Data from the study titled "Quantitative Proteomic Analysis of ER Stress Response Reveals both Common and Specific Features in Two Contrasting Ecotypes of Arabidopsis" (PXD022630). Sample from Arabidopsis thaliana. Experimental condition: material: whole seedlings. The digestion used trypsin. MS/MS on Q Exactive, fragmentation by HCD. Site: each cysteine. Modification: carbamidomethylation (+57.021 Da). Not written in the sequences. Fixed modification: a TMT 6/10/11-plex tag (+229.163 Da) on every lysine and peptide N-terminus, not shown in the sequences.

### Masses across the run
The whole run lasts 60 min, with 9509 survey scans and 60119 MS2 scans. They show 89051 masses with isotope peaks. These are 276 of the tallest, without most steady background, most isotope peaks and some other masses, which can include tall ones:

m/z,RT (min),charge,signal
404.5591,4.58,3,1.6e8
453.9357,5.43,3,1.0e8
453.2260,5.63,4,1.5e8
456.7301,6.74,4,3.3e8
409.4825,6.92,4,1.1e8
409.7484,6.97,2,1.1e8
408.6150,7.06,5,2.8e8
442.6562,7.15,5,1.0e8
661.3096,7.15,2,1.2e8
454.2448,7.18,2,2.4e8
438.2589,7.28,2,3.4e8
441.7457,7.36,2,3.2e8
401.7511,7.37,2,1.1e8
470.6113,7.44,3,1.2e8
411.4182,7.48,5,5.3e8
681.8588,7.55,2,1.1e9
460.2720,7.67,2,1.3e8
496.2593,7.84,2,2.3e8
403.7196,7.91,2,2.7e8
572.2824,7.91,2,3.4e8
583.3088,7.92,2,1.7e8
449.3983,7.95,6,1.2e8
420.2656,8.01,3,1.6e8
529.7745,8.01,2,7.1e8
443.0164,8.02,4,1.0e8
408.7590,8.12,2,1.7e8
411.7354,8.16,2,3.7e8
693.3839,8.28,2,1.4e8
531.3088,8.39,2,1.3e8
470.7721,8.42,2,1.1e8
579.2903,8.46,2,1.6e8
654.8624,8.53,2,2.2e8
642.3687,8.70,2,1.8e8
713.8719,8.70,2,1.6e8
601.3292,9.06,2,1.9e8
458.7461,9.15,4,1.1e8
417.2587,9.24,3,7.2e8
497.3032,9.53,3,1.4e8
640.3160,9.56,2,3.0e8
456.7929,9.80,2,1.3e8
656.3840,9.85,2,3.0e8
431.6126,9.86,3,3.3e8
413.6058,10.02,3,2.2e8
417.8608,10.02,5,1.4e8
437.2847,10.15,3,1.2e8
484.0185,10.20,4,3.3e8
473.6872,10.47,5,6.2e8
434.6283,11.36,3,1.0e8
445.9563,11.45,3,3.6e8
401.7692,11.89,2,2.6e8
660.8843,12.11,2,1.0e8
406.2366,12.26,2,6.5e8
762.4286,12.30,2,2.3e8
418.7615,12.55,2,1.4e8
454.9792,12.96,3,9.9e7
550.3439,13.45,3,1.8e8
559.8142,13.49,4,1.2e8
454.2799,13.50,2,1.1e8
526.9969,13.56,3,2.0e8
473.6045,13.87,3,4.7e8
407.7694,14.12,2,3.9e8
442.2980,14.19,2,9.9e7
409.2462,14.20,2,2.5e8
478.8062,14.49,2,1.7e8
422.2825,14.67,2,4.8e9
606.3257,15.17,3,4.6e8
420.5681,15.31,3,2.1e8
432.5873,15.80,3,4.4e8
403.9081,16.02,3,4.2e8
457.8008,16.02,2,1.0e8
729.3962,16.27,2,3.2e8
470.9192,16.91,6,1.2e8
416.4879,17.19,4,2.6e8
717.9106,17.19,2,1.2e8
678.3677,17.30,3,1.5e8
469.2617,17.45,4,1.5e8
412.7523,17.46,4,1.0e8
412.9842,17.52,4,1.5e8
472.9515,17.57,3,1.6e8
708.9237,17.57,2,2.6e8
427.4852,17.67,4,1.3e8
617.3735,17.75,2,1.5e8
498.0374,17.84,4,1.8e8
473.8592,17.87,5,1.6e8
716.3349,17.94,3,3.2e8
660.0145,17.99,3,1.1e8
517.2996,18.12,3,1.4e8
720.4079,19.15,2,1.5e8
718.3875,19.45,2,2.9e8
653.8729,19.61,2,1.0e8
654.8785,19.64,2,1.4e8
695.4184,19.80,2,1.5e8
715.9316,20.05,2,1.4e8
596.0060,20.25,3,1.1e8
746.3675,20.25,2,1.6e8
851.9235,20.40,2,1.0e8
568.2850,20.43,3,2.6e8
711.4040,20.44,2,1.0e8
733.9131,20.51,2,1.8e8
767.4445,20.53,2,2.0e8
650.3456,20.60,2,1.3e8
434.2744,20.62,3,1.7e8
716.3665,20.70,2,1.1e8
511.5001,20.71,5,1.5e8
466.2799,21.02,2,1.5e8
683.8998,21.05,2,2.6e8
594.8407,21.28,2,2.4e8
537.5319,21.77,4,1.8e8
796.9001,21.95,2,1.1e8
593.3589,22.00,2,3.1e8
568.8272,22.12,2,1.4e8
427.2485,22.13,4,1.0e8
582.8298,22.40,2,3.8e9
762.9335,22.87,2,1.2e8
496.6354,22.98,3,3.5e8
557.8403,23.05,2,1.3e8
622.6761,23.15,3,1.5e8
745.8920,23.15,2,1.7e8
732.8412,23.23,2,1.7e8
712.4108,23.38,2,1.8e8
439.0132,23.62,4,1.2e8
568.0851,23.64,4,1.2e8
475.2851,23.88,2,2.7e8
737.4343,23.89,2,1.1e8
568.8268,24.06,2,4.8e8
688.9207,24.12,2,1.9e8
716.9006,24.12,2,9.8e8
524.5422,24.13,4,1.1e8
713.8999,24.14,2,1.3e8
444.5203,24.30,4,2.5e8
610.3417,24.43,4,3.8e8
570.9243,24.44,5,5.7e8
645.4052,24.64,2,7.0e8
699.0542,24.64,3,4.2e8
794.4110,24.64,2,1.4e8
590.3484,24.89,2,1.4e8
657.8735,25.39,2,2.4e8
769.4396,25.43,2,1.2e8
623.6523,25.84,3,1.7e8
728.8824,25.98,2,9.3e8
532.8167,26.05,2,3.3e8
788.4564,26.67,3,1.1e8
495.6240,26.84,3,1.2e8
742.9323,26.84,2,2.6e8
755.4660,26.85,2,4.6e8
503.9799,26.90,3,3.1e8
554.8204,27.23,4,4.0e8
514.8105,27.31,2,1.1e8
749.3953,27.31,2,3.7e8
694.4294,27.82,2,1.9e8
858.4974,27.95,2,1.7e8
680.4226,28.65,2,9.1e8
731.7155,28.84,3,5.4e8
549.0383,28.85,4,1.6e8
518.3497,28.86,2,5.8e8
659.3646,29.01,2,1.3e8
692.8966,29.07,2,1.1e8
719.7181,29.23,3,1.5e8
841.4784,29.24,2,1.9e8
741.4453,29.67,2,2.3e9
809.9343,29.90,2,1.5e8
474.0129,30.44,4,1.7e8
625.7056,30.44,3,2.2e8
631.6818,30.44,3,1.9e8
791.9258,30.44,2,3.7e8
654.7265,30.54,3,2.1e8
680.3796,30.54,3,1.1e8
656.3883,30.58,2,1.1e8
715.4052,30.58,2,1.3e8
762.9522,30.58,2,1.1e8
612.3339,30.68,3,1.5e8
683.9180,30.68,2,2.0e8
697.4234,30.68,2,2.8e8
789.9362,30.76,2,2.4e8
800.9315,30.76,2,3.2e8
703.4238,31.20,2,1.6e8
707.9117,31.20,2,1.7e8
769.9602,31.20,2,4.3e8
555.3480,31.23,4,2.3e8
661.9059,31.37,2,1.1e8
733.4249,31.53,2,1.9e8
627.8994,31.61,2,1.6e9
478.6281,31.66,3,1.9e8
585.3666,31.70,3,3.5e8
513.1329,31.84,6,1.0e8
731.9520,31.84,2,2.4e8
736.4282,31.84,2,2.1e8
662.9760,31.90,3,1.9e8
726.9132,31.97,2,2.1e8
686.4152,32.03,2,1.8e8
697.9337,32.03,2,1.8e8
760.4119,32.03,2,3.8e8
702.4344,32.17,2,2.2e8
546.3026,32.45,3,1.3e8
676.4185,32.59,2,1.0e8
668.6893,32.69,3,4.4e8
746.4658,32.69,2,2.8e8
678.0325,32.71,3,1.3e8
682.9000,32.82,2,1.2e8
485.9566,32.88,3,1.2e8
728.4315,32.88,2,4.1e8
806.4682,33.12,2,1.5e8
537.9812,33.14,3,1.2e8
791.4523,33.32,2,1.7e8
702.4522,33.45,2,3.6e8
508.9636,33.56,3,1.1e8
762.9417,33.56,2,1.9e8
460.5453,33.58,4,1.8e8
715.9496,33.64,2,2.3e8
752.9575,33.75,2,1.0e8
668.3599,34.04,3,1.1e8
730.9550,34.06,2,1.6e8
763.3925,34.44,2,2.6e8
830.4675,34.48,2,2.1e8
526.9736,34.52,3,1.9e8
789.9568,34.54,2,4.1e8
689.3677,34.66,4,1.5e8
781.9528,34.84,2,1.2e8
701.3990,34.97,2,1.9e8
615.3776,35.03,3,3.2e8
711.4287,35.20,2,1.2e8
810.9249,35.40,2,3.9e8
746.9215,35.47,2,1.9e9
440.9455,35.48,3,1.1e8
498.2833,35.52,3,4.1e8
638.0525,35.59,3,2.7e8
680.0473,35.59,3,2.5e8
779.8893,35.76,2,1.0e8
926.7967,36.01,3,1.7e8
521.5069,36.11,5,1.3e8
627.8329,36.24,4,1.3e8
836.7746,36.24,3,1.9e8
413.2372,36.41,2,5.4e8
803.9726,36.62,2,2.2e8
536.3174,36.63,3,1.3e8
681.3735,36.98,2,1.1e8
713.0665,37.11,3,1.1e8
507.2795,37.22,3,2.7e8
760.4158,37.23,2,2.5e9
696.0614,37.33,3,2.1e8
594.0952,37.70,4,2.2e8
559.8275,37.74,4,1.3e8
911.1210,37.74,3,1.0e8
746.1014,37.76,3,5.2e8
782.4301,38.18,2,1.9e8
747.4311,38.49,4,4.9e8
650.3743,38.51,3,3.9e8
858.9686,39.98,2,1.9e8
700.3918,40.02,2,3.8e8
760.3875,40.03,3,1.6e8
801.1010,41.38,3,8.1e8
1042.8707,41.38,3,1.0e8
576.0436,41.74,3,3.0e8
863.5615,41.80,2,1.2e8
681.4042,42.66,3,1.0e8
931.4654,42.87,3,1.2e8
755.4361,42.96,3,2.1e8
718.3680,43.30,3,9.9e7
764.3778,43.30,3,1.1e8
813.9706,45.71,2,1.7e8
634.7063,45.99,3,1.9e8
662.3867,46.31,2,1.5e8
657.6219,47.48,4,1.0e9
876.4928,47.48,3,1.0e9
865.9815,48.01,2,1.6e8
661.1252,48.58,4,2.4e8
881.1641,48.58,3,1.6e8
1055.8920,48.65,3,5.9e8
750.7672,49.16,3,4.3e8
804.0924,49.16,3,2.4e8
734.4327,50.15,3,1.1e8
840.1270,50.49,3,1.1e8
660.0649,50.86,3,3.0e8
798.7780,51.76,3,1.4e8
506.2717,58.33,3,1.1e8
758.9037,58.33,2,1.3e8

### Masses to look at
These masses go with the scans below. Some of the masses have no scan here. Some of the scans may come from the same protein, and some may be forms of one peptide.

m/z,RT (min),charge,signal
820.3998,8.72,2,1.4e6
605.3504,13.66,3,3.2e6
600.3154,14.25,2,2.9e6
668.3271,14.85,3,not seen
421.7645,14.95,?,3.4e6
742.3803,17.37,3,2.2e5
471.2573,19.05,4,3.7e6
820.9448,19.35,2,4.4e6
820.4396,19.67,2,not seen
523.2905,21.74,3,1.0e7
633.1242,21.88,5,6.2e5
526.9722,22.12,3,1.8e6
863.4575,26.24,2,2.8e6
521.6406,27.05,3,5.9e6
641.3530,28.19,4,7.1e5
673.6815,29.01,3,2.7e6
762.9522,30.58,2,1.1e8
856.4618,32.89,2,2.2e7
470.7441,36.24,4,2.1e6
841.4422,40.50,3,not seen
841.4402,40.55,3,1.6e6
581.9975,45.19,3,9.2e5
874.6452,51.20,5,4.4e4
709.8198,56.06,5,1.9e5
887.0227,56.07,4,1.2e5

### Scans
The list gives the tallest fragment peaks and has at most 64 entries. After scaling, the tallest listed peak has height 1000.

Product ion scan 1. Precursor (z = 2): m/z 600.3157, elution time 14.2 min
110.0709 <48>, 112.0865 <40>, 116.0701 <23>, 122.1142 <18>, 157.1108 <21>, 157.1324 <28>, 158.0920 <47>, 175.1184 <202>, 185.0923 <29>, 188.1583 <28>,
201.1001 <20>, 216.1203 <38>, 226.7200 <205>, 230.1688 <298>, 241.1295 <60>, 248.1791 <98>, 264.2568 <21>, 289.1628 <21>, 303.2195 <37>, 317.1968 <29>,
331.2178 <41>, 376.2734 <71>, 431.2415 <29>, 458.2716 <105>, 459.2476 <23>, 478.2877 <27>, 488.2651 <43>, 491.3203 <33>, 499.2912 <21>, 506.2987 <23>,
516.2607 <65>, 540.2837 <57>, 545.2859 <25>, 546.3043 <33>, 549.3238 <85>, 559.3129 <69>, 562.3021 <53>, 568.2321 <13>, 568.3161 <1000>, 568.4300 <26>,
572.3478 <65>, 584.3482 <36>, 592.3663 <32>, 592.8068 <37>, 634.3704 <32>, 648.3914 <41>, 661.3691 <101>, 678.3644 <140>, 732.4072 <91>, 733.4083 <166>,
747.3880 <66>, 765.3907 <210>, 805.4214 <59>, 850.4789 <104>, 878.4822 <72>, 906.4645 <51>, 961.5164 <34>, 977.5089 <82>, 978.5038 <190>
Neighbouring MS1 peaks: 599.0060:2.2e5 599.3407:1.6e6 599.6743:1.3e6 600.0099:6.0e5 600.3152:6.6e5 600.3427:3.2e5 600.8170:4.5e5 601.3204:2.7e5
Fragment ions: {"175.1184": "y1 +R", "331.2178": "b1 +T", "478.2877": "b2 +F", "549.3238": "b3 +A", "678.3644": "b4 +E", "765.3907": "b5 +S", "878.4822": "b6 +I", "157.1108": "y1-H2O", "158.0920": "y1-NH3", "458.2716": "y4-CH4SO", "805.4214": "y7-CH4SO", "747.3880": "b5-H2O", "961.5164": "b7-CH4SO", "303.2195": "a1", "850.4789": "a6", "568.3161": "prec-CH4SO 2+", "112.0865": "R-NH3 immonium", "230.1688": "cleaved tag"}
Putative IDs:
- TFAESIM[+15.9949]R	0.99

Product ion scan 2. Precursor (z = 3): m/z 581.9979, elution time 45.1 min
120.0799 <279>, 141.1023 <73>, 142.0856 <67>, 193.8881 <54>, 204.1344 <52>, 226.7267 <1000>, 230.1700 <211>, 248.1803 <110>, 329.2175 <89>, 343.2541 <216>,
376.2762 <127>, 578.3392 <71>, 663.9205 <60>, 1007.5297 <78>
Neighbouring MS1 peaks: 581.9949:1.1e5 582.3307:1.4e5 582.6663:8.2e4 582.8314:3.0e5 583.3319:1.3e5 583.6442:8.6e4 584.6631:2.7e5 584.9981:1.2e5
Fragment ions: -
Putative IDs: unknown

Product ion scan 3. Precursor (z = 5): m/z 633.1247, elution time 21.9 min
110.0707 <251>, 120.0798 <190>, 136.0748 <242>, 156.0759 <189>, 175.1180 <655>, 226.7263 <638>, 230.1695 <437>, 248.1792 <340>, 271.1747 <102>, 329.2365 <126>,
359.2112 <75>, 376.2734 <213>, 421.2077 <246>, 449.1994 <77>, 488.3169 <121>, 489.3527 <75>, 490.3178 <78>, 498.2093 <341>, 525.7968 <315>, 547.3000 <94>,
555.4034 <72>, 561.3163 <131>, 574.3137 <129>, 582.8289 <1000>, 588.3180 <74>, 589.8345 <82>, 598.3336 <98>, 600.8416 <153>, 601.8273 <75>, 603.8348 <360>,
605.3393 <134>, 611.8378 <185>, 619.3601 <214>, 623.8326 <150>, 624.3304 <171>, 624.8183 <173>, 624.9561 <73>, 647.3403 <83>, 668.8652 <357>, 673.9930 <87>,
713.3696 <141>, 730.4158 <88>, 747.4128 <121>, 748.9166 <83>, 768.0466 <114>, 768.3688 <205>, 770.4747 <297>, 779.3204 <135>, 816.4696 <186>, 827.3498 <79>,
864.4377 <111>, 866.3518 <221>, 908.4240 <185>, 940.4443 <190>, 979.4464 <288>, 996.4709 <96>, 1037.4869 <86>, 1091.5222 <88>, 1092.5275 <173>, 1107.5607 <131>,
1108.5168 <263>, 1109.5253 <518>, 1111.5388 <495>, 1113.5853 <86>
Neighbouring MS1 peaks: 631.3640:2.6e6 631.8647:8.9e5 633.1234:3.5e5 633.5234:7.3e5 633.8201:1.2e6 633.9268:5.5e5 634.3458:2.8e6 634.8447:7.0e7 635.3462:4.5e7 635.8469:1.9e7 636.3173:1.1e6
Fragment ions: -
Putative IDs: unassigned

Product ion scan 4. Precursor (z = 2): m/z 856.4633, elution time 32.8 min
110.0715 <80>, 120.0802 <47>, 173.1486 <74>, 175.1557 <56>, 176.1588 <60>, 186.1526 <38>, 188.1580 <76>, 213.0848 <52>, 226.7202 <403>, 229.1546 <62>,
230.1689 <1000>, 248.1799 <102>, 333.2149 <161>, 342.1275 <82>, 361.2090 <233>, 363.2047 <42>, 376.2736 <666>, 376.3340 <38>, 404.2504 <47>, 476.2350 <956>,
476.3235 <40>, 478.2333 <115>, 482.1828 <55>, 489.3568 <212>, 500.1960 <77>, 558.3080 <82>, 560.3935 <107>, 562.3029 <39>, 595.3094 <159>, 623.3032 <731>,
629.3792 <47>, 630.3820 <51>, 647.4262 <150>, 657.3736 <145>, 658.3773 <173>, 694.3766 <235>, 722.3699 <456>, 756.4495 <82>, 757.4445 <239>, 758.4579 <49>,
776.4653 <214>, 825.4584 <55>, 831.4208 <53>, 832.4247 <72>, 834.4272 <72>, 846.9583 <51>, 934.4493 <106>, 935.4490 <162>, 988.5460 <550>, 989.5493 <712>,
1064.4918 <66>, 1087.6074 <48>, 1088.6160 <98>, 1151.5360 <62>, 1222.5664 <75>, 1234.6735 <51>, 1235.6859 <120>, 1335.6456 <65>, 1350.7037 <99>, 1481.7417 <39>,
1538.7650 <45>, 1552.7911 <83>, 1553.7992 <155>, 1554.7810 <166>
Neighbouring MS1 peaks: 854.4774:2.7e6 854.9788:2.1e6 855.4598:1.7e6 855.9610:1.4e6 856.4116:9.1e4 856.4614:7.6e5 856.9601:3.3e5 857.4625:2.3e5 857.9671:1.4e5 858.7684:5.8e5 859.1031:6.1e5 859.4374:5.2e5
Fragment ions: {"376.2736": "y1 +K", "489.3568": "y2 +I", "560.3935": "y3 +A", "647.4262": "y4 +S", "776.4653": "y5 +E", "988.5460": "y7 +PD", "1087.6074": "y8 +V", "1234.6735": "y9 +F", "361.2090": "b1 +M", "476.2350": "b2 +D", "623.3032": "b3 +F", "722.3699": "b4 +V", "934.4493": "b6 +PD", "758.4579": "y5-H2O", "333.2149": "a1", "595.3094": "a3", "694.3766": "a4", "213.0848": "PD internal", "342.1275": "PDE internal", "500.1960": "PDESA internal", "120.0802": "F immonium", "230.1689": "cleaved tag", "935.4490": "b6 isotope", "989.5493": "y7 isotope", "1088.6160": "y8 isotope", "1235.6859": "y9 isotope"}
Putative IDs:
- MDFVPDESAIK isolated at M+2	0.99

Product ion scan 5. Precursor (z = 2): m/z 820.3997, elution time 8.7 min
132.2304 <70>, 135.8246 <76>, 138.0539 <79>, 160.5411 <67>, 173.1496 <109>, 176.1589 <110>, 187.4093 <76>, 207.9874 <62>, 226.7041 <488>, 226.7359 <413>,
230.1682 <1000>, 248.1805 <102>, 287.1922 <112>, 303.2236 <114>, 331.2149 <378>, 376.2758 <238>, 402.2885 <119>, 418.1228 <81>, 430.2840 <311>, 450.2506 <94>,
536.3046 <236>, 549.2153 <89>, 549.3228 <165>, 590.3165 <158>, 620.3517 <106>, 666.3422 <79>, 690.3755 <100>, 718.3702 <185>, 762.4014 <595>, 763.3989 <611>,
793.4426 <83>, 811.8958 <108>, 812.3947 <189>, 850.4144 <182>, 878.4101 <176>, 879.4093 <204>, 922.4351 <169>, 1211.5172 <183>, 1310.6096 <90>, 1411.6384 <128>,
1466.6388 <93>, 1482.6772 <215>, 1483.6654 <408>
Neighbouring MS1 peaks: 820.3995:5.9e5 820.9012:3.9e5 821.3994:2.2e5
Fragment ions: {"376.2758": "y1 +K", "536.3046": "y2 +C", "762.4014": "y4 +PE", "922.4351": "y5 +C", "331.2149": "b1 +T", "430.2840": "b2 +V", "590.3165": "b3 +C", "718.3702": "b4 +Q", "878.4101": "b5 +C", "303.2236": "a1", "402.2885": "a2", "690.3755": "a4", "850.4144": "a5", "811.8958": "prec-NH3 2+", "230.1682": "cleaved tag", "812.3947": "prec-NH3 2+ isotope"}
Putative IDs:
- TVCQCPECK	0.99

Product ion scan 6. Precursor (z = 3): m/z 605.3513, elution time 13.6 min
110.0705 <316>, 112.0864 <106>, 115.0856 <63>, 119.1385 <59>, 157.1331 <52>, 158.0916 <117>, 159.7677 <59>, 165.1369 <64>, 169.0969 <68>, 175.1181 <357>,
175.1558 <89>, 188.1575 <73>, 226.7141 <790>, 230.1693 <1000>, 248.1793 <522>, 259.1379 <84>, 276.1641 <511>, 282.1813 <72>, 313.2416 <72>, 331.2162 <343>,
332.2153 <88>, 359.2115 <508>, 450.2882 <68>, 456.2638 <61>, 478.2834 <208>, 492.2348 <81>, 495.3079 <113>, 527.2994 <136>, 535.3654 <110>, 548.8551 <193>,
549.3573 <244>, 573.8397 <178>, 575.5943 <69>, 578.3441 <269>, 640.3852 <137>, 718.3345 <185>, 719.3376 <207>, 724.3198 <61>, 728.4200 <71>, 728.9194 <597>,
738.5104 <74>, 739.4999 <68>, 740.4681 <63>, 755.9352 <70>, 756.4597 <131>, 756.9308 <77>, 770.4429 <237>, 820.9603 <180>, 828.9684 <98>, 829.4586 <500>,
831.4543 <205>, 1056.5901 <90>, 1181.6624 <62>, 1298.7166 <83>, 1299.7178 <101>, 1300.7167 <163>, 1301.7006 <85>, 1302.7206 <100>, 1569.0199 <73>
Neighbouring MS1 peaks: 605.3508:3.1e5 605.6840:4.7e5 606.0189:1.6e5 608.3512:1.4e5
Fragment ions: {"175.1181": "y1 +R", "276.1641": "y2 +T", "492.2348": "y4 +SE", "718.3345": "y6 +PE", "728.4200": "y11 2+", "359.2115": "b1 +E", "456.2638": "b2 +P", "527.2994": "b3 +A", "640.3852": "b4 +L", "548.8551": "b6 2+ +VK", "158.0916": "y1-NH3", "259.1379": "y2-NH3", "331.2162": "a1", "282.1813": "PAL internal", "738.5104": "PALVK internal", "112.0864": "R-NH3 immonium", "230.1693": "cleaved tag", "332.2153": "a1 isotope", "549.3573": "b6 2+ isotope"}
Putative IDs:
- EPALVKPESETR	0.99

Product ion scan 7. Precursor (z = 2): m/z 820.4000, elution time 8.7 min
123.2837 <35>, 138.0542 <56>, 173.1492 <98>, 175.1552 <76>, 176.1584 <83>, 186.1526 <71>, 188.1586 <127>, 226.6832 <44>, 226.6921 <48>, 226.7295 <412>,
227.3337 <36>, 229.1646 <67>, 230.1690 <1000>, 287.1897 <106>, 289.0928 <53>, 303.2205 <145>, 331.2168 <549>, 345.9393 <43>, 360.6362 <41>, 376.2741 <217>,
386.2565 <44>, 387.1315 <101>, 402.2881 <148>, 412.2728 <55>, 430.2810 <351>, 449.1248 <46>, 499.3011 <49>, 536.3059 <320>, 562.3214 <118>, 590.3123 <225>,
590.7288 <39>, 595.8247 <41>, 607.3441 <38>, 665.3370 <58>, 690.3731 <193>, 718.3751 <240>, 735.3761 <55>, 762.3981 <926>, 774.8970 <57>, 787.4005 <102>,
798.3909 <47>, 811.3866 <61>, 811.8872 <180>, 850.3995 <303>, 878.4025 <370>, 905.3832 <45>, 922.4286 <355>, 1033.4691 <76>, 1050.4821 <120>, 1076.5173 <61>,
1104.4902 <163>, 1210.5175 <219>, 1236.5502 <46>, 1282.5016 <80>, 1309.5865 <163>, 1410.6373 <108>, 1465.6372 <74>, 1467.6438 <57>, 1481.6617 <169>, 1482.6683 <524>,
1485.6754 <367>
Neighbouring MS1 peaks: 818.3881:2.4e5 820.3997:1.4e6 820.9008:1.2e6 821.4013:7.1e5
Same precursor as scan 5 and at about the same time. Recurring here: that scan's b2, b3, b4, b5, y1, y2, y4 and y5.
Fragment ions: {"376.2741": "y1 +K", "536.3059": "y2 +C", "665.3370": "y3 +E", "762.3981": "y4 +P", "922.4286": "y5 +C", "1050.4821": "y6 +Q", "1210.5175": "y7 +C", "1309.5865": "y8 +V", "331.2168": "b1 +T", "430.2810": "b2 +V", "590.3123": "b3 +C", "718.3751": "b4 +Q", "878.4025": "b5 +C", "1104.4902": "b7 +PE", "1033.4691": "y6-NH3", "412.2728": "b2-H2O", "303.2205": "a1", "402.2881": "a2", "562.3214": "a3", "690.3731": "a4", "850.3995": "a5", "811.3866": "prec-H2O 2+", "811.8872": "prec-NH3 2+", "289.0928": "CQ internal", "387.1315": "CPE internal", "449.1248": "CQC internal", "230.1690": "cleaved tag"}
Putative IDs:
- TVCQCPECK	0.99

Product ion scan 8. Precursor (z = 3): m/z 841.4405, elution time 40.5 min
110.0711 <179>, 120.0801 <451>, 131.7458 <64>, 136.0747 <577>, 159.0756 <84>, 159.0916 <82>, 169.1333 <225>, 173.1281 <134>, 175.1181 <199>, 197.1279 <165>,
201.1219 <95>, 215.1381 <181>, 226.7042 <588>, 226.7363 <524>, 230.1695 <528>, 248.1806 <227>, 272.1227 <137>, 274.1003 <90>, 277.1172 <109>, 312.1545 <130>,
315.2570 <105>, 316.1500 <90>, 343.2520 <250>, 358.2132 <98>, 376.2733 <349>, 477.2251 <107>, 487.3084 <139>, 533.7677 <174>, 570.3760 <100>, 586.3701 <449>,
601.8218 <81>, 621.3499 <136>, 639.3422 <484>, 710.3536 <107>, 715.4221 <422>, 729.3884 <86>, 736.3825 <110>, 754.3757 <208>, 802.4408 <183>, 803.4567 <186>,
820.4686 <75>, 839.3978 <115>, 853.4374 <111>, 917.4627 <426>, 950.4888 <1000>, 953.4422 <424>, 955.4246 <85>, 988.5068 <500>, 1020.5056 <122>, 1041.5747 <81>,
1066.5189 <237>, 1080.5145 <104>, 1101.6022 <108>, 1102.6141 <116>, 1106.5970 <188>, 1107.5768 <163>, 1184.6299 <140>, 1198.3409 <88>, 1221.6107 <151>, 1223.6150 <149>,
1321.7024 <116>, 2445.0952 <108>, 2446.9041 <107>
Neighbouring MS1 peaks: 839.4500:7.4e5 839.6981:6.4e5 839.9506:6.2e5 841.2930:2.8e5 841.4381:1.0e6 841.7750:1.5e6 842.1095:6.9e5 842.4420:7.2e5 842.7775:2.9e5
Fragment ions: {"175.1181": "y1 +R", "639.3422": "y5", "754.3757": "y6 +D", "853.4374": "y7 +V", "950.4888": "y8 +P", "1106.5970": "y10 +GV", "1221.6107": "y11 +D", "343.2520": "b1 +I", "487.3084": "b3 +SG", "586.3701": "b4 +V", "715.4221": "b5 +E", "802.4408": "b6 +S", "917.4627": "b7 +N[+0.9840]", "988.5068": "b8 +A", "1101.6022": "b9 +L", "621.3499": "y5-H2O", "736.3825": "y6-H2O", "1184.6299": "b10-H2O", "315.2570": "a1", "169.1333": "VP-CO internal", "173.1281": "TV-CO internal", "197.1279": "VP internal", "201.1219": "TV internal", "215.1381": "LT internal", "272.1227": "VDG internal", "274.1003": "SN[+0.9840]A internal", "312.1545": "PVD internal", "316.1500": "VES internal", "136.0747": "Y immonium", "230.1695": "cleaved tag", "803.4567": "b6 isotope", "1102.6141": "b9 isotope"}
Putative IDs:
- ISGVESN[+0.9840]ALTVDGVPVDSYLTR	0.98

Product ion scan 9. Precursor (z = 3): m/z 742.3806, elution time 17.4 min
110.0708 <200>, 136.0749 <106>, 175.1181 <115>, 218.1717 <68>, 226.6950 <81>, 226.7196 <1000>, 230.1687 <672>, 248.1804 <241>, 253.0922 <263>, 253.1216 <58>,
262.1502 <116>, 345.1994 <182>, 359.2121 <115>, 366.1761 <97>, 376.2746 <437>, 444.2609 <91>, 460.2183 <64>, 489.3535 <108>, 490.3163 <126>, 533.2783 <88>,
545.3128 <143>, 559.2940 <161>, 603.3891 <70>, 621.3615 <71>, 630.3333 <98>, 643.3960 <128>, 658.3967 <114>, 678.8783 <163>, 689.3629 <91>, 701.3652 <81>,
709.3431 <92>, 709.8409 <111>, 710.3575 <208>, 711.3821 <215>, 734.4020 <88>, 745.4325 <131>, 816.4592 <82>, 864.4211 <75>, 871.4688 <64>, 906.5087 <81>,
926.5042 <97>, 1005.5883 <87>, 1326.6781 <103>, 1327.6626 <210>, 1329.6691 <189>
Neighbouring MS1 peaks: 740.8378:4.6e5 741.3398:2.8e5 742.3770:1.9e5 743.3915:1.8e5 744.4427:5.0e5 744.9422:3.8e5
Fragment ions: {"376.2746": "y1 +K", "489.3535": "y2 +I", "603.3891": "y3 +N", "359.2121": "y4 2+ +N", "345.1994": "b1 +D", "444.2609": "b2 +V", "545.3128": "b3 +T", "658.3967": "b4 +L", "745.4325": "b5 +S", "816.4592": "b6 +A", "230.1687": "cleaved tag"}
Putative IDs:
- DVTLSASM[+15.9949]DNNNNNIK isolated at M+1	0.98

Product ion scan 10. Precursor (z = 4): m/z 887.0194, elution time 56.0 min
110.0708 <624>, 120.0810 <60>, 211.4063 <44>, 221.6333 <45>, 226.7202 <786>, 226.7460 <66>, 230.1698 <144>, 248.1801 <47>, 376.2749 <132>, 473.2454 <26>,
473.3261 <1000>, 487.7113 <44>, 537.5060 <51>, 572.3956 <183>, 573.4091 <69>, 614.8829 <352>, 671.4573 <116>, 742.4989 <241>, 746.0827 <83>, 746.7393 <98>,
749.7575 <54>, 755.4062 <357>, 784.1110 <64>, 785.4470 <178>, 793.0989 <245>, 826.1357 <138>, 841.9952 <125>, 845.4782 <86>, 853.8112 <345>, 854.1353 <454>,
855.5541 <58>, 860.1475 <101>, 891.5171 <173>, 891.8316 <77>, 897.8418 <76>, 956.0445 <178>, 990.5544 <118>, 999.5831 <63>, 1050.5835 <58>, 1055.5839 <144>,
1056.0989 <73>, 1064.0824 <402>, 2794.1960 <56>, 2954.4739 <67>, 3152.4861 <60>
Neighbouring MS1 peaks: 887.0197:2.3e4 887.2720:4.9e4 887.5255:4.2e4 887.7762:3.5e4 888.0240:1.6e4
Fragment ions: {"376.2749": "y1 +K", "473.3261": "y2 +P", "572.3956": "y3 +V", "671.4573": "y4 +V", "742.4989": "y5 +A", "614.8829": "b7 2+", "785.4470": "b10 2+ +PED", "841.9952": "b11 2+ +I", "891.5171": "b12 2+ +V", "956.0445": "b13 2+ +E", "1064.0824": "b15 2+ +SE", "755.4062": "b16 3+ +H", "793.0989": "b17 3+ +L", "826.1357": "b18 3+ +V", "990.5544": "b14-H2O 2+", "1055.5839": "b15-NH3 2+", "110.0708": "H immonium", "230.1698": "cleaved tag", "573.4091": "y3 isotope", "1056.0989": "b15-NH3 2+ isotope"}
Putative IDs:
- DLSNLVKPEDIVESEHLVTLLAVVPK	0.99

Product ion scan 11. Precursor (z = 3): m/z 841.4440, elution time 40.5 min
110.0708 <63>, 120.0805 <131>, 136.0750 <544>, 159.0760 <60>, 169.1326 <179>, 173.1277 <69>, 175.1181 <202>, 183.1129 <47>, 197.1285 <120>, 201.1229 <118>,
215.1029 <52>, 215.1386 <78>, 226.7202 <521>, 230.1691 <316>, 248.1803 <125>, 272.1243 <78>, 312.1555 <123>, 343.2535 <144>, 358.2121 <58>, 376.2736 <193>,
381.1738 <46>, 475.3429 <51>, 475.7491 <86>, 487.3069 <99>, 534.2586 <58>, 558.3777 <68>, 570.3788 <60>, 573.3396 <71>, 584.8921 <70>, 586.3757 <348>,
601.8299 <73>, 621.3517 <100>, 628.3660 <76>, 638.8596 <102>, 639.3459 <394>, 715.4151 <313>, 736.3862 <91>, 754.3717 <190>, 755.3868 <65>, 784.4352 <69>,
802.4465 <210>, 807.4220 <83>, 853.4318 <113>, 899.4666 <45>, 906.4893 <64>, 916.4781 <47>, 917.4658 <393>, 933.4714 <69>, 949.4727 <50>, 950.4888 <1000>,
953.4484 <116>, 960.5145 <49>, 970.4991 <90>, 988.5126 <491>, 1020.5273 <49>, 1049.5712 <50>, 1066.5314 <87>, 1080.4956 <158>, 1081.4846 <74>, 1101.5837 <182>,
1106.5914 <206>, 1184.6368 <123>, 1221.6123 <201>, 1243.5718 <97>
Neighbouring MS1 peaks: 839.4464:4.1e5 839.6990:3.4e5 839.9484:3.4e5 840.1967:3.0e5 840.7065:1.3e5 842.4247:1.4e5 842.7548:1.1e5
The same precursor as scan 8 and at about the same time. Recurring here: scan 8's b9, y1, y5, y6, y7, y8, y10 and y11.
Fragment ions: {"175.1181": "y1 +R", "639.3459": "y5", "754.3717": "y6 +D", "853.4318": "y7 +V", "950.4888": "y8 +P", "475.7491": "y8 2+", "1049.5712": "y9 +V", "1106.5914": "y10 +G", "1221.6123": "y11 +D", "343.2535": "b1 +I", "487.3069": "b3 +SG", "586.3757": "b4 +V", "715.4151": "b5 +E", "802.4465": "b6 +S", "917.4658": "b7 +N[+0.9840]", "988.5126": "b8 +A", "1101.5837": "b9 +L", "933.4714": "y8-NH3", "784.4352": "b6-H2O", "899.4666": "b7-H2O", "970.4991": "b8-H2O", "1184.6368": "b10-H2O", "558.3777": "a4", "960.5145": "a8", "169.1326": "VP-CO internal", "173.1277": "TV-CO internal", "183.1129": "TV-H2O internal", "197.1285": "VP internal", "201.1229": "TV internal", "215.1029": "VD internal", "215.1386": "LT internal", "272.1243": "VDG internal", "312.1555": "PVD internal", "136.0750": "Y immonium", "230.1691": "cleaved tag", "755.3868": "y6 isotope"}
Putative IDs:
- ISGVESN[+0.9840]ALTVDGVPVDSYLTR	0.99

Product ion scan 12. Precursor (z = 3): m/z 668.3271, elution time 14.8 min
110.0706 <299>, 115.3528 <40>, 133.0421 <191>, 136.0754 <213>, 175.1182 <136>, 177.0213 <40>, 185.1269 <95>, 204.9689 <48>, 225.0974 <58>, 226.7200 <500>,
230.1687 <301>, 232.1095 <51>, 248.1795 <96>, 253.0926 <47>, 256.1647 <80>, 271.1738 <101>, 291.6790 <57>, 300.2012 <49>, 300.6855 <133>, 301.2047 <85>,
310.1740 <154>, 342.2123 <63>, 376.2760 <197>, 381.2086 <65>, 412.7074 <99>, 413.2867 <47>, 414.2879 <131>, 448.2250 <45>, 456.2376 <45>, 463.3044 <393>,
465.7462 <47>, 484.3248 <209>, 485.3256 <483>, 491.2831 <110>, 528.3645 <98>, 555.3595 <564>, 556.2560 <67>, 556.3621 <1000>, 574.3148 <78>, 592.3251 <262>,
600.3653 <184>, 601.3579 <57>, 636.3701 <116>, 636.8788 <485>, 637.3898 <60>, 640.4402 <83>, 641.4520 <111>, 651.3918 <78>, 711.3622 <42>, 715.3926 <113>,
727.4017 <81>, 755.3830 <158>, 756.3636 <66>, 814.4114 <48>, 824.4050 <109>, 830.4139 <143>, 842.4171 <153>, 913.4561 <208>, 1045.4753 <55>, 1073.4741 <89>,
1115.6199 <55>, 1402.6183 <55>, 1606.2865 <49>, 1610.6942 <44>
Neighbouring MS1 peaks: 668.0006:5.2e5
Fragment ions: {"376.2760": "y1 +K", "463.3044": "y2 +S", "600.3653": "y3 +H", "300.6855": "y3 2+", "715.3926": "y4 +D", "830.4139": "y5 +D", "756.3636": "y11 2+", "491.2831": "b3 +GGF", "592.3251": "b4 +T", "755.3830": "b5 +Y", "842.4171": "b6 +S", "913.4561": "b7 +A", "1073.4741": "b8 +C", "1402.6183": "b11 +VDD", "291.6790": "y3-H2O 2+", "456.2376": "y6-H2O 2+", "574.3148": "b4-H2O", "824.4050": "b6-H2O", "727.4017": "a5", "110.0706": "H immonium", "133.0421": "C(cam) immonium", "136.0754": "Y immonium", "230.1687": "cleaved tag"}
Putative IDs:
- GGFTYSACVDDHSK isolated at M+1	0.99

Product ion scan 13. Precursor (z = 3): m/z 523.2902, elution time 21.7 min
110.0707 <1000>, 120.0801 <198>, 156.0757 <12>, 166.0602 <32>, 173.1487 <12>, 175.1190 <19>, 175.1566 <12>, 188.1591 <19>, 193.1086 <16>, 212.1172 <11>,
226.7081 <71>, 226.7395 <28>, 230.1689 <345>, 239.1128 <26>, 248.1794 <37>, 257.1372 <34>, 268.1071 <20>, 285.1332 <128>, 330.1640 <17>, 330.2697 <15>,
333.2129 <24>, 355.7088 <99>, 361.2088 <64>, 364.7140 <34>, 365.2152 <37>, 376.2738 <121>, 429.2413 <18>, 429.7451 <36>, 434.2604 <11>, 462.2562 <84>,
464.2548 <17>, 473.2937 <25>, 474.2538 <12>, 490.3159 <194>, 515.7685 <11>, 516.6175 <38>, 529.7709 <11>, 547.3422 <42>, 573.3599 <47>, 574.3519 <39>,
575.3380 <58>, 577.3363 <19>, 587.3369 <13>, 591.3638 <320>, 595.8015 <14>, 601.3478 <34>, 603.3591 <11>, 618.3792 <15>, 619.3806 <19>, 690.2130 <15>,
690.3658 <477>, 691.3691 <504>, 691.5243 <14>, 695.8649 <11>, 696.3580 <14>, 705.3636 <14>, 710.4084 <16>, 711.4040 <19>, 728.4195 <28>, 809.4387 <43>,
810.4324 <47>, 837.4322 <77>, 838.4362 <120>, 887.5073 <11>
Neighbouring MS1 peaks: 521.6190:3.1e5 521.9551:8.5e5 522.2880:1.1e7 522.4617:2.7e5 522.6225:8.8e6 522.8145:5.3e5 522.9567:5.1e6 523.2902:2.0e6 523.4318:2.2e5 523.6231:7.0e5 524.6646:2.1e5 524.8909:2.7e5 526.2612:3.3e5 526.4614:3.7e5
Fragment ions: {"376.2738": "y1 +K", "490.3159": "y2 +N", "591.3638": "y3 +T", "728.4195": "y4 +H", "364.7140": "y4 2+", "361.2088": "b1 +M", "462.2562": "b2 +T", "575.3380": "b3 +L", "690.3658": "b4 +D", "837.4322": "b5 +F", "473.2937": "y2-NH3", "573.3599": "y3-H2O", "710.4084": "y4-H2O", "355.7088": "y4-H2O 2+", "429.2413": "y5-H2O 2+", "333.2129": "a1", "434.2604": "a2", "547.3422": "a3", "809.4387": "a5", "239.1128": "HT internal", "257.1372": "FH-CO internal", "285.1332": "FH internal", "330.1640": "TLD internal", "110.0707": "H immonium", "120.0801": "F immonium", "230.1689": "cleaved tag", "365.2152": "y4 2+ isotope", "429.7451": "y5-H2O 2+ isotope", "691.3691": "b4 isotope", "711.4040": "y4-H2O isotope", "810.4324": "a5 isotope", "838.4362": "b5 isotope"}
Putative IDs:
- MTLDFHTNK isolated at M+3	0.99

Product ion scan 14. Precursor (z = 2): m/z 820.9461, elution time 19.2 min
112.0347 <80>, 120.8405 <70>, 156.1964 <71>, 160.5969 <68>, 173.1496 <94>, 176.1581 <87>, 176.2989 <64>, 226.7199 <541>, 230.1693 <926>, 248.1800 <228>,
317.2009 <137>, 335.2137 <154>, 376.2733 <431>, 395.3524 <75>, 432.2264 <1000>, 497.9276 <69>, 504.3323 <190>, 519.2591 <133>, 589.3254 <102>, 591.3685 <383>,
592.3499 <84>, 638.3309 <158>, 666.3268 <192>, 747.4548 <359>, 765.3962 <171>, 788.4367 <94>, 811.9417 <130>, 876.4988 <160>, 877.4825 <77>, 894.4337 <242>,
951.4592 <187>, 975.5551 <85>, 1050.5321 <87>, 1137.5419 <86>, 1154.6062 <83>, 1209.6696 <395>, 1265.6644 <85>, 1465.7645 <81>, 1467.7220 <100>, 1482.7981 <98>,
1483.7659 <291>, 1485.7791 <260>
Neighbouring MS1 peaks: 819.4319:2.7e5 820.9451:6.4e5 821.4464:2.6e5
Fragment ions: {"376.2733": "y1 +K", "504.3323": "y2 +Q", "591.3685": "y3 +S", "747.4548": "y5 +GV", "876.4988": "y6 +E", "975.5551": "y7 +V", "1209.6696": "y9 +SF", "317.2009": "b1 +S", "432.2264": "b2 +N[+0.9840]", "519.2591": "b3 +S", "666.3268": "b4 +F", "765.3962": "b5 +V", "894.4337": "b6 +E", "951.4592": "b7 +G", "1050.5321": "b8 +V", "1137.5419": "b9 +S", "638.3309": "a4", "811.9417": "prec-H2O 2+", "230.1693": "cleaved tag"}
Putative IDs:
- SN[+0.9840]SFVEGVSQK	0.99

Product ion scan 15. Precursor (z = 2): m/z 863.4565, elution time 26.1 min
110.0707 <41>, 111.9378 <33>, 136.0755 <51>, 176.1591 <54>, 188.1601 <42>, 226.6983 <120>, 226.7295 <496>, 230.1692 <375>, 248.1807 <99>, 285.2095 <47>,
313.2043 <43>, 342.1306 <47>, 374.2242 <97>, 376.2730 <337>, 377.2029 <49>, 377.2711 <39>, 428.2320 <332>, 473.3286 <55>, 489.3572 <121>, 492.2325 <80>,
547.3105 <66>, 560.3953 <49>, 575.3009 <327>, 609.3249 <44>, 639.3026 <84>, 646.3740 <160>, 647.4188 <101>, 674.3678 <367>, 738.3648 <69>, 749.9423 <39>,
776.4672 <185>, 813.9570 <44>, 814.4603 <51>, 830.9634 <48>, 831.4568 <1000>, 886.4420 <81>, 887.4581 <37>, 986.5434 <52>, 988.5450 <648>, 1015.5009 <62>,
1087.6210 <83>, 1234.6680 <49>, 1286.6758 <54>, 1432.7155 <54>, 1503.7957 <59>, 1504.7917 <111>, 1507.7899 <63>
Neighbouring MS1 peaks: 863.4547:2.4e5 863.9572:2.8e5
Fragment ions: {"376.2730": "y1 +K", "489.3572": "y2 +I", "560.3953": "y3 +A", "647.4188": "y4 +S", "776.4672": "y5 +E", "988.5450": "y7 +PD", "1087.6210": "y8 +V", "1234.6680": "y9 +F", "377.2029": "b1 +M[+15.9949]", "492.2325": "b2 +D", "639.3026": "b3 +F", "738.3648": "b4 +V", "609.3249": "y9-NH3 2+", "428.2320": "b2-CH4SO", "575.3009": "b3-CH4SO", "674.3678": "b4-CH4SO", "886.4420": "b6-CH4SO", "1015.5009": "b7-CH4SO", "831.4568": "prec-CH4SO 2+", "342.1306": "PDE internal", "230.1692": "cleaved tag", "377.2711": "y1 isotope", "887.4581": "b6-CH4SO isotope"}
Putative IDs:
- M[+15.9949]DFVPDESAIK	0.99

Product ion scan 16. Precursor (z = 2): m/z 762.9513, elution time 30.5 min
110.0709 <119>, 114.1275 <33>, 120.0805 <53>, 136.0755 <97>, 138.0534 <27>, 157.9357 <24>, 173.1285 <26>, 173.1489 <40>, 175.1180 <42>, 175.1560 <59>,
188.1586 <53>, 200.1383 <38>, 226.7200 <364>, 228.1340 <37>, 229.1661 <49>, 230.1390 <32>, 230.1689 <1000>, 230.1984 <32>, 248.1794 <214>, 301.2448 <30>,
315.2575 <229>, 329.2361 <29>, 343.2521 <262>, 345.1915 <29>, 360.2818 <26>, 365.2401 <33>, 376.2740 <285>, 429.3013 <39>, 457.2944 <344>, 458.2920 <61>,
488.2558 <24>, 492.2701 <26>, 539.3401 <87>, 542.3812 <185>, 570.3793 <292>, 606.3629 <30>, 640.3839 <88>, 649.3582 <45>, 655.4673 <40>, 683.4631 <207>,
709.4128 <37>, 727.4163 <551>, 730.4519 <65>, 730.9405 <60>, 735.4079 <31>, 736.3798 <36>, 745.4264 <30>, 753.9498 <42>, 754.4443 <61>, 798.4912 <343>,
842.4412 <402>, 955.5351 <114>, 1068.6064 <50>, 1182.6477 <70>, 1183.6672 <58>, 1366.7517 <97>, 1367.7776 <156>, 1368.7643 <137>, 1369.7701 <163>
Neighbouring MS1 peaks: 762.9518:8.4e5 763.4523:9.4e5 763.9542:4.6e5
Fragment ions: {"376.2740": "y1 +K", "539.3401": "y2 +Y", "640.3839": "y3 +T", "727.4163": "y4 +S", "842.4412": "y5 +D", "955.5351": "y6 +I", "1068.6064": "y7 +L", "1182.6477": "y8 +N", "343.2521": "b1 +L", "457.2944": "b2 +N", "570.3793": "b3 +L", "683.4631": "b4 +I", "798.4912": "b5 +D", "709.4128": "y4-H2O", "315.2575": "a1", "429.3013": "a2", "542.3812": "a3", "655.4673": "a4", "753.9498": "prec-H2O 2+", "754.4443": "prec-NH3 2+", "200.1383": "NL-CO internal", "228.1340": "NL internal", "136.0755": "Y immonium", "230.1689": "cleaved tag", "458.2920": "b2 isotope", "1183.6672": "y8 isotope"}
Putative IDs:
- LNLIDSTYK	0.99

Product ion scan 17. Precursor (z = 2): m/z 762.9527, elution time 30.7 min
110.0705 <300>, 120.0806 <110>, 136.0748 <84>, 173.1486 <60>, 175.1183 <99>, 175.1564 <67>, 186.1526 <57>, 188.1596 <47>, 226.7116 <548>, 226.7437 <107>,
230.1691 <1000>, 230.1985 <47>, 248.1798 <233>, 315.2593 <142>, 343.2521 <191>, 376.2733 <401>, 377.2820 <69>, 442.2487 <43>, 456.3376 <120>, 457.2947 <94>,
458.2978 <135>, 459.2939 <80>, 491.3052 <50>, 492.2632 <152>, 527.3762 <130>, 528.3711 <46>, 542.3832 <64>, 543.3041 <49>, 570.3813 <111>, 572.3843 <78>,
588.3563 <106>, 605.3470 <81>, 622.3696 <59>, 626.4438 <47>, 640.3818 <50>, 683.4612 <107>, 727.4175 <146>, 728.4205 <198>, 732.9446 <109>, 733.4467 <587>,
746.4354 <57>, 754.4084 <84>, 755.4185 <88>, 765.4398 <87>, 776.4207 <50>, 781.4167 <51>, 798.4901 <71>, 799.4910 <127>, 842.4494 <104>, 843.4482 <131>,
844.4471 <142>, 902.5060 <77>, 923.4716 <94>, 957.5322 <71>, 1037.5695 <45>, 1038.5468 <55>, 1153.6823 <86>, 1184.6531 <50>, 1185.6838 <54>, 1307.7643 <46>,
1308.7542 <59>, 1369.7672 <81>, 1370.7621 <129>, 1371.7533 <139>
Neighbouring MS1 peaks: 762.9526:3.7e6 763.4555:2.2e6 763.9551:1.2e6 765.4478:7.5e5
The same precursor as scan 16 and at about the same time. Recurring here: that scan's b2, b3, b4, b5, y1, y3, y4 and y5.
Fragment ions: {"376.2733": "y1 +K", "640.3818": "y3 +TY", "727.4175": "y4 +S", "842.4494": "y5 +D", "343.2521": "b1 +L", "457.2947": "b2 +N", "570.3813": "b3 +L", "683.4612": "b4 +I", "798.4901": "b5 +D", "622.3696": "y3-H2O", "315.2593": "a1", "542.3832": "a3", "136.0748": "Y immonium", "230.1691": "cleaved tag", "377.2820": "y1 isotope"}
Putative IDs:
- LNLIDSTYK	0.99

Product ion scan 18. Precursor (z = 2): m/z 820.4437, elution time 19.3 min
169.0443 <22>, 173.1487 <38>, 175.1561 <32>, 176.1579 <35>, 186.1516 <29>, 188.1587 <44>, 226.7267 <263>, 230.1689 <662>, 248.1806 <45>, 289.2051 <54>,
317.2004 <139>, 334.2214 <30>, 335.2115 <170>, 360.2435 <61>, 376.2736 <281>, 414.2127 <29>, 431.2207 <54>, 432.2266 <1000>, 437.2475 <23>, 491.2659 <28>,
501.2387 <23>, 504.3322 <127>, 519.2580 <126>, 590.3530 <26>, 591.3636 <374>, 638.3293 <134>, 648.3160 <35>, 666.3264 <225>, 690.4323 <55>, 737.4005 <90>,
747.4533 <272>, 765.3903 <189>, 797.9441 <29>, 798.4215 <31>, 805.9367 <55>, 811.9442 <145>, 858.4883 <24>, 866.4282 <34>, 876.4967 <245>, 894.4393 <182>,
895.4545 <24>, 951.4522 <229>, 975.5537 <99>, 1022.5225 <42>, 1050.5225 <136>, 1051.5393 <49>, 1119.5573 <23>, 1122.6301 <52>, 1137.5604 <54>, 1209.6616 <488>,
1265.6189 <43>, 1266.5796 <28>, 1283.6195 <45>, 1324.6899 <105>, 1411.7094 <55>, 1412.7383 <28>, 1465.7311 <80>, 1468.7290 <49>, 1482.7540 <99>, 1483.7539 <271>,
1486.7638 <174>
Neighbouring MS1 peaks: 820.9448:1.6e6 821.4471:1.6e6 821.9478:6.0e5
Relative to scan 14, this peptide measures about 1.00 Da lighter. The peaks in common include that scan's b1, y1, y2, y3, y5, y6, y7 and y9.
Fragment ions: {"376.2736": "y1 +K", "504.3322": "y2 +Q", "591.3636": "y3 +S", "690.4323": "y4 +V", "747.4533": "y5 +G", "876.4967": "y6 +E", "975.5537": "y7 +V", "1122.6301": "y8 +F", "1209.6616": "y9 +S", "317.2004": "b1 +S", "858.4883": "y6-H2O", "414.2127": "b2-NH3", "648.3160": "b4-NH3", "289.2051": "a1", "811.9442": "prec-NH3 2+", "230.1689": "cleaved tag"}
Putative IDs:
- SNSFVEGVSQK	0.90

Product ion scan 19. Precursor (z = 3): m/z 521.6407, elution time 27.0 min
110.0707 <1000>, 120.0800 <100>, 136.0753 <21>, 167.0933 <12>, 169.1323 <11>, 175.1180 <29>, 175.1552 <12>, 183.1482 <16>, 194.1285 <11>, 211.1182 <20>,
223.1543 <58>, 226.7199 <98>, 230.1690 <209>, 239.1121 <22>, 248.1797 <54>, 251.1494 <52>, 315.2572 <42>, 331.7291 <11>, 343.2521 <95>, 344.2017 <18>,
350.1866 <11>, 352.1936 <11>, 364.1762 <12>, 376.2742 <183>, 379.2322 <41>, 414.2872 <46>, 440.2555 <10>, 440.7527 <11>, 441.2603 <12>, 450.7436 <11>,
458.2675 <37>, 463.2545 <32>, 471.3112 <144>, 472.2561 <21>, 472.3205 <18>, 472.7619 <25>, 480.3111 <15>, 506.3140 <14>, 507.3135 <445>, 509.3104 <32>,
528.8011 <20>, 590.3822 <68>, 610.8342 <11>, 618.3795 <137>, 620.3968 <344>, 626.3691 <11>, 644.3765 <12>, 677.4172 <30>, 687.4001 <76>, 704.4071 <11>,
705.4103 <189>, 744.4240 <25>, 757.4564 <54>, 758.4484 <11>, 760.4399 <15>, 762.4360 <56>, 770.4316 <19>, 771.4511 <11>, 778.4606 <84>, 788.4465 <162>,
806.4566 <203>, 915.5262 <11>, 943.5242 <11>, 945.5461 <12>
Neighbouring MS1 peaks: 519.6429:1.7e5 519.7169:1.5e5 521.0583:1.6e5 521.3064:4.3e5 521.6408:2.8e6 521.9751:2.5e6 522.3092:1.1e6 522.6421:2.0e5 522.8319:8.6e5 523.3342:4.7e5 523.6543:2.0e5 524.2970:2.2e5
Fragment ions: {"376.2742": "y1 +K", "507.3135": "y2 +M", "620.3968": "y3 +L", "757.4564": "y4 +H", "379.2322": "y4 2+", "610.8342": "y9 2+", "343.2521": "b1 +I", "414.2872": "b2 +A", "471.3112": "b3 +G", "618.3795": "b4 +F", "705.4103": "b5 +S", "806.4566": "b6 +T", "943.5242": "b7 +H", "528.8011": "b8 2+ +L", "687.4001": "b5-H2O", "788.4465": "b6-H2O", "463.2545": "b7-H2O 2+", "315.2572": "a1", "590.3822": "a4", "677.4172": "a5", "778.4606": "a6", "915.5262": "a7", "211.1182": "TH-CO internal", "223.1543": "HL-CO internal", "239.1121": "TH internal", "251.1494": "HL internal", "352.1936": "THL internal", "110.0707": "H immonium", "120.0800": "F immonium", "230.1690": "cleaved tag", "472.3205": "b3 isotope", "758.4484": "y4 isotope"}
Putative IDs:
- IAGFSTHLMK	0.99

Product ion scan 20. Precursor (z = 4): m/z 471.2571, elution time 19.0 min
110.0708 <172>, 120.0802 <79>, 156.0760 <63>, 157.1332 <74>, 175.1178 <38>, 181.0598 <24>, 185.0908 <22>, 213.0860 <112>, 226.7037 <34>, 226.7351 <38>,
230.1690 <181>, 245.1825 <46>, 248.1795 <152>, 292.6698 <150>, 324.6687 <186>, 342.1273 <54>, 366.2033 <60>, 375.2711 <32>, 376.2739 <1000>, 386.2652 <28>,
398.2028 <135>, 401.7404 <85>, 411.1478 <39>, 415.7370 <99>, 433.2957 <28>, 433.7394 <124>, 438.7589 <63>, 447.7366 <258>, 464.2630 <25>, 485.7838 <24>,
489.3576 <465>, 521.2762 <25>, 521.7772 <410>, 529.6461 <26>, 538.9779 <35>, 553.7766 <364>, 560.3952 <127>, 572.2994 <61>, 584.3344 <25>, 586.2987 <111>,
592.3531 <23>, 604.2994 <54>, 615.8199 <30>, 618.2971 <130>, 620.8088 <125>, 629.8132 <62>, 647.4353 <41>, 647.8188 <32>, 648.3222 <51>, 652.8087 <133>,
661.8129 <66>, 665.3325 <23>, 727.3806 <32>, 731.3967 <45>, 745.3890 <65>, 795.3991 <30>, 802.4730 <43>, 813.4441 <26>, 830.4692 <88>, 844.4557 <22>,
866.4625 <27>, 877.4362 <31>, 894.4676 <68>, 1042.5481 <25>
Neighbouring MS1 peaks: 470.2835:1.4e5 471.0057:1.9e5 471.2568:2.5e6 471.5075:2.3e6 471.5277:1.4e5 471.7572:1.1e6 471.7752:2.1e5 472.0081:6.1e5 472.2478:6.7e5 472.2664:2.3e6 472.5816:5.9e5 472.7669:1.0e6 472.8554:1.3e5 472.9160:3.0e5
Compared with scan 15, the neutral mass is about 156.10 Da heavier. Shared peaks include scan 15's y1, y2 and y3. Moved by the same mass: scan 15's b3 to 795.3991 (b4 here), b4 to 894.4676 (b5 here).
Fragment ions: {"376.2739": "y1 +K", "489.3576": "y2 +I", "245.1825": "y2 2+", "560.3952": "y3 +A", "386.2652": "b1 +R", "324.6687": "b3 2+ +M[+15.9949]D", "795.3991": "b4 +F", "398.2028": "b4 2+", "894.4676": "b5 +V", "447.7366": "b5 2+", "553.7766": "b7 2+ +PD", "618.2971": "b8 2+ +E", "661.8129": "b9 2+ +S", "584.3344": "b3-CH4SO", "731.3967": "b4-CH4SO", "830.4692": "b5-CH4SO", "877.4362": "b5-NH3", "1042.5481": "b7-CH4SO", "652.8087": "b9-H2O 2+", "866.4625": "a5", "185.0908": "PD-CO internal", "213.0860": "PD internal", "342.1273": "PDE internal", "120.0802": "F immonium", "230.1690": "cleaved tag"}
Putative IDs:
- RM[+15.9949]DFVPDESAIK	0.99

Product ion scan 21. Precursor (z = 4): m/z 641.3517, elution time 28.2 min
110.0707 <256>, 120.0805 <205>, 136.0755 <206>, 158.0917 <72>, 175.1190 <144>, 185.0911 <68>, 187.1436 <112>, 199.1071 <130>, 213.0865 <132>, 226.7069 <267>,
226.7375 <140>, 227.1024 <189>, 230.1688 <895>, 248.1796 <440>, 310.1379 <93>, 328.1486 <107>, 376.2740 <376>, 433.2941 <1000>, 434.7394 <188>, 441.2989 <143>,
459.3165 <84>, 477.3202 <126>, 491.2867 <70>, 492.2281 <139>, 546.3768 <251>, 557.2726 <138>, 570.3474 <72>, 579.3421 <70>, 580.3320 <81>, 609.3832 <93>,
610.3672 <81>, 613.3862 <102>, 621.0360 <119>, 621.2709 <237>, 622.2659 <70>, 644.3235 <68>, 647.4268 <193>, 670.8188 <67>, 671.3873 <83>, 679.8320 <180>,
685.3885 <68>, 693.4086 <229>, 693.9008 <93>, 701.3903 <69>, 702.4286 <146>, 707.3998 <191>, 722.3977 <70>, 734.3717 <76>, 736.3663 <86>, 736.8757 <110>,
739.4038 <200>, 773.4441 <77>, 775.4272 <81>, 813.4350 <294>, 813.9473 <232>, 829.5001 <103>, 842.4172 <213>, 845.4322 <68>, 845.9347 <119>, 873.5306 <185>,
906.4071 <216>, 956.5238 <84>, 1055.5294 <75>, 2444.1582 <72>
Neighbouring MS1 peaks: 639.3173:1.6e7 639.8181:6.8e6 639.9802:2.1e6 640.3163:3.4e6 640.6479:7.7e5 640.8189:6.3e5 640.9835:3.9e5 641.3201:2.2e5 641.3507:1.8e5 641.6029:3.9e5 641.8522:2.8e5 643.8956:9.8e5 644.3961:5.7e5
Fragment ions: {"376.2740": "y1 +K", "433.2941": "y2 +G", "546.3768": "y3 +L", "647.4268": "y4 +T", "873.5306": "y6 +PE", "610.3672": "y13 3+", "492.2281": "b2 +M[+15.9949]D", "621.2709": "b3 +E", "734.3717": "b4 +I", "906.4071": "b6 +GD", "739.4038": "b9 2+ +ITK", "845.4322": "b11 2+ +PD", "557.2726": "b3-CH4SO", "842.4172": "b6-CH4SO", "310.1379": "PDP internal", "328.1486": "PET internal", "570.3474": "KPD internal", "671.3873": "TKPD internal", "230.1688": "cleaved tag", "622.2659": "b3 isotope", "845.9347": "b11 2+ isotope"}
Putative IDs:
- M[+15.9949]DEIGDITKPDPETLGK	0.99

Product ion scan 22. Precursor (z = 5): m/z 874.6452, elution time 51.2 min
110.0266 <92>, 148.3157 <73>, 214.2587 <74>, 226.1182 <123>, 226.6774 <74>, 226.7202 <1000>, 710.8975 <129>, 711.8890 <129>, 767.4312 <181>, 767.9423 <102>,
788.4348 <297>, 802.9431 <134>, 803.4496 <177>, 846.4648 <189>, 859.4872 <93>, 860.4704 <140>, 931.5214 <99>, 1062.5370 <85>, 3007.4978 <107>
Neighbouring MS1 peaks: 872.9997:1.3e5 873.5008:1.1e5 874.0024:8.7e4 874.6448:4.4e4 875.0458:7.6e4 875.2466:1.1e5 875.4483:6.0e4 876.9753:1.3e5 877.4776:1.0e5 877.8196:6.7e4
Fragment ions: {"788.4348": "y8", "859.4872": "y9 +A", "710.8975": "b8 2+", "767.4312": "b9 2+ +L", "802.9431": "b10 2+ +A", "846.4648": "b11 2+ +S", "931.5214": "b13 2+ +LG", "767.9423": "b9 2+ isotope", "803.4496": "b10 2+ isotope"}
Putative IDs:
- VDKETLEM[+15.9949]LASLGM[+15.9949]SDTSGISAVEPQQAMAPIAAFGGR	0.30
- VDKETLEM[+15.9949]LASLGMSDTSGISAVEPQQAM[+15.9949]APIAAFGGR	0.25

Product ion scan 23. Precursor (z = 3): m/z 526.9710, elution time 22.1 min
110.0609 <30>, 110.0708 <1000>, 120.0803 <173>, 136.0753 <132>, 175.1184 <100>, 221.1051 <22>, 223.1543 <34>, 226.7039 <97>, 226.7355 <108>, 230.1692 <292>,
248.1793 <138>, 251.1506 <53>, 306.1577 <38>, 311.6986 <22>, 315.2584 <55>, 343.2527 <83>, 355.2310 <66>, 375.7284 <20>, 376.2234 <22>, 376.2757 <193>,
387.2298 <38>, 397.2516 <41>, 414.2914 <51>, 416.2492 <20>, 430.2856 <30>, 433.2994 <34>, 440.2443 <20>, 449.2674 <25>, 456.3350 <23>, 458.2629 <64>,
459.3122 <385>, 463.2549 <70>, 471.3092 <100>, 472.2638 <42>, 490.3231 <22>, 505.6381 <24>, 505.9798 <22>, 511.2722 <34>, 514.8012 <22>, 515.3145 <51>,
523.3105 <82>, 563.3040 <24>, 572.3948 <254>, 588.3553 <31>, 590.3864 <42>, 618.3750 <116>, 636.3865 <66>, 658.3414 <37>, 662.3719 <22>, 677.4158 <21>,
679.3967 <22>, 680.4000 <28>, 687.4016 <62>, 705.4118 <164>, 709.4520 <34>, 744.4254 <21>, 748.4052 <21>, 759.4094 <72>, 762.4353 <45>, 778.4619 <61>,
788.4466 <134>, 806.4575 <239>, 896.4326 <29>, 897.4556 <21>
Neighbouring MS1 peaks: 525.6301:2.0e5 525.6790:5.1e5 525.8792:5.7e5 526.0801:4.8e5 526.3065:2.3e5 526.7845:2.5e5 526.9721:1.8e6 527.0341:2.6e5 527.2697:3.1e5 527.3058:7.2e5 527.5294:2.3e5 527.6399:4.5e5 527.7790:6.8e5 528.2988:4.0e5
Compared with scan 19, the neutral mass is about 15.99 Da heavier. The peaks in common include that scan's b1, b2, b3, b4, b5, b6 and y1. Shifted by that mass, divided by the ion's charge: scan 19's y2 to 523.3105, y3 to 636.3865, y4 2+ to 387.2298.
Fragment ions: {"376.2757": "y1 +K", "523.3105": "y2 +M[+15.9949]", "636.3865": "y3 +L", "387.2298": "y4 2+ +H", "343.2527": "b1 +I", "414.2914": "b2 +A", "471.3092": "b3 +G", "618.3750": "b4 +F", "705.4118": "b5 +S", "806.4575": "b6 +T", "472.2638": "b7 2+ +H", "459.3122": "y2-CH4SO", "572.3948": "y3-CH4SO", "709.4520": "y4-CH4SO", "355.2310": "y4-CH4SO 2+", "687.4016": "b5-H2O", "788.4466": "b6-H2O", "463.2549": "b7-H2O 2+", "315.2584": "a1", "590.3864": "a4", "677.4158": "a5", "778.4619": "a6", "505.6381": "prec-CH4SO 3+", "223.1543": "HL-CO internal", "251.1506": "HL internal", "110.0708": "H immonium", "120.0803": "F immonium", "230.1692": "cleaved tag", "505.9798": "prec-CH4SO 3+ isotope"}
Putative IDs:
- IAGFSTHLM[+15.9949]K	0.99

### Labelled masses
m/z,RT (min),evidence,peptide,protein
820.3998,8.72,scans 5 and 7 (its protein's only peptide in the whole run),TVCQCPECK,VSR1 (rests on one peptide)
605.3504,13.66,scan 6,EPALVKPESETR,HHT1
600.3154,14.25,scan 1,TFAESIM[+15.9949]R,VHA-C
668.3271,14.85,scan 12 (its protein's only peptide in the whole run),GGFTYSACVDDHSK isolated at M+1,VSR1 (rests on one peptide)
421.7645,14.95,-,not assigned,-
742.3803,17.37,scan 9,DVTLSASM[+15.9949]DNNNNNIK isolated at M+1,HHT1
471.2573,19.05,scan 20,RM[+15.9949]DFVPDESAIK,RPS17B (or a close relative)
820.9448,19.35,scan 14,SN[+0.9840]SFVEGVSQK,VHA-C
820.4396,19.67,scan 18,SNSFVEGVSQK,VHA-C
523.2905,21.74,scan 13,MTLDFHTNK isolated at M+3,RPS17B (or a close relative)
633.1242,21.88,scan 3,not assigned,-
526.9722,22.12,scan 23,IAGFSTHLM[+15.9949]K,RPS17B (or a close relative)
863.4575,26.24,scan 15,M[+15.9949]DFVPDESAIK,RPS17B (or a close relative)
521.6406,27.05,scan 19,IAGFSTHLMK,RPS17B (or a close relative)
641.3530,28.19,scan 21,M[+15.9949]DEIGDITKPDPETLGK,HHT1
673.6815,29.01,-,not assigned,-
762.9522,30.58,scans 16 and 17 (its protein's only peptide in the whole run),LNLIDSTYK,atpF (rests on one peptide)
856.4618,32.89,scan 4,MDFVPDESAIK isolated at M+2,RPS17B (or a close relative)
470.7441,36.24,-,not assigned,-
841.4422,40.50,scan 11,ISGVESN[+0.9840]ALTVDGVPVDSYLTR,VHA-C
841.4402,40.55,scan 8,ISGVESN[+0.9840]ALTVDGVPVDSYLTR,VHA-C
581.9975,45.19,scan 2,not assigned,-
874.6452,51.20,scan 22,VDKETLEM[+15.9949]LASLGM[+15.9949]SDTSGISAVEPQQAMAPIAAFGGR (only a guess),"RPS17B, if the peptide is right"
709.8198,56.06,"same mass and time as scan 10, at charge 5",DLSNLVKPEDIVESEHLVTLLAVVPK,VHA-C
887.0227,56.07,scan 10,DLSNLVKPEDIVESEHLVTLLAVVPK,VHA-C

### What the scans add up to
- Scans 1, 8, 10, 11, 14 and 18: 4 peptides of V-type proton ATPase subunit C (VHA-C, Q9SDS7). These scans cover residues 62-72, 83-104, 165-190 and 301-308 of its 375 residues.
- Scans 4, 13, 15, 19, 20 and 23: 4 peptides of Small ribosomal subunit protein eS17y (RPS17B, Q9SJ36). These scans cover residues 24-32, 50-59 and 81-92 of its 140 residues. Each could also come from a close relative. Scan 22 may belong here too.
- Scans 5, 7 and 12: 2 peptides of Vacuolar-sorting receptor 1 (VSR1, P93026). These scans cover residues 481-494 and 520-528 of its 623 residues.
- Scans 6, 9 and 21: 3 peptides of Omega-hydroxypalmitate O-feruloyl transferase (HHT1, Q94CD1). These scans cover residues 10-25, 37-48 and 131-147 of its 457 residues.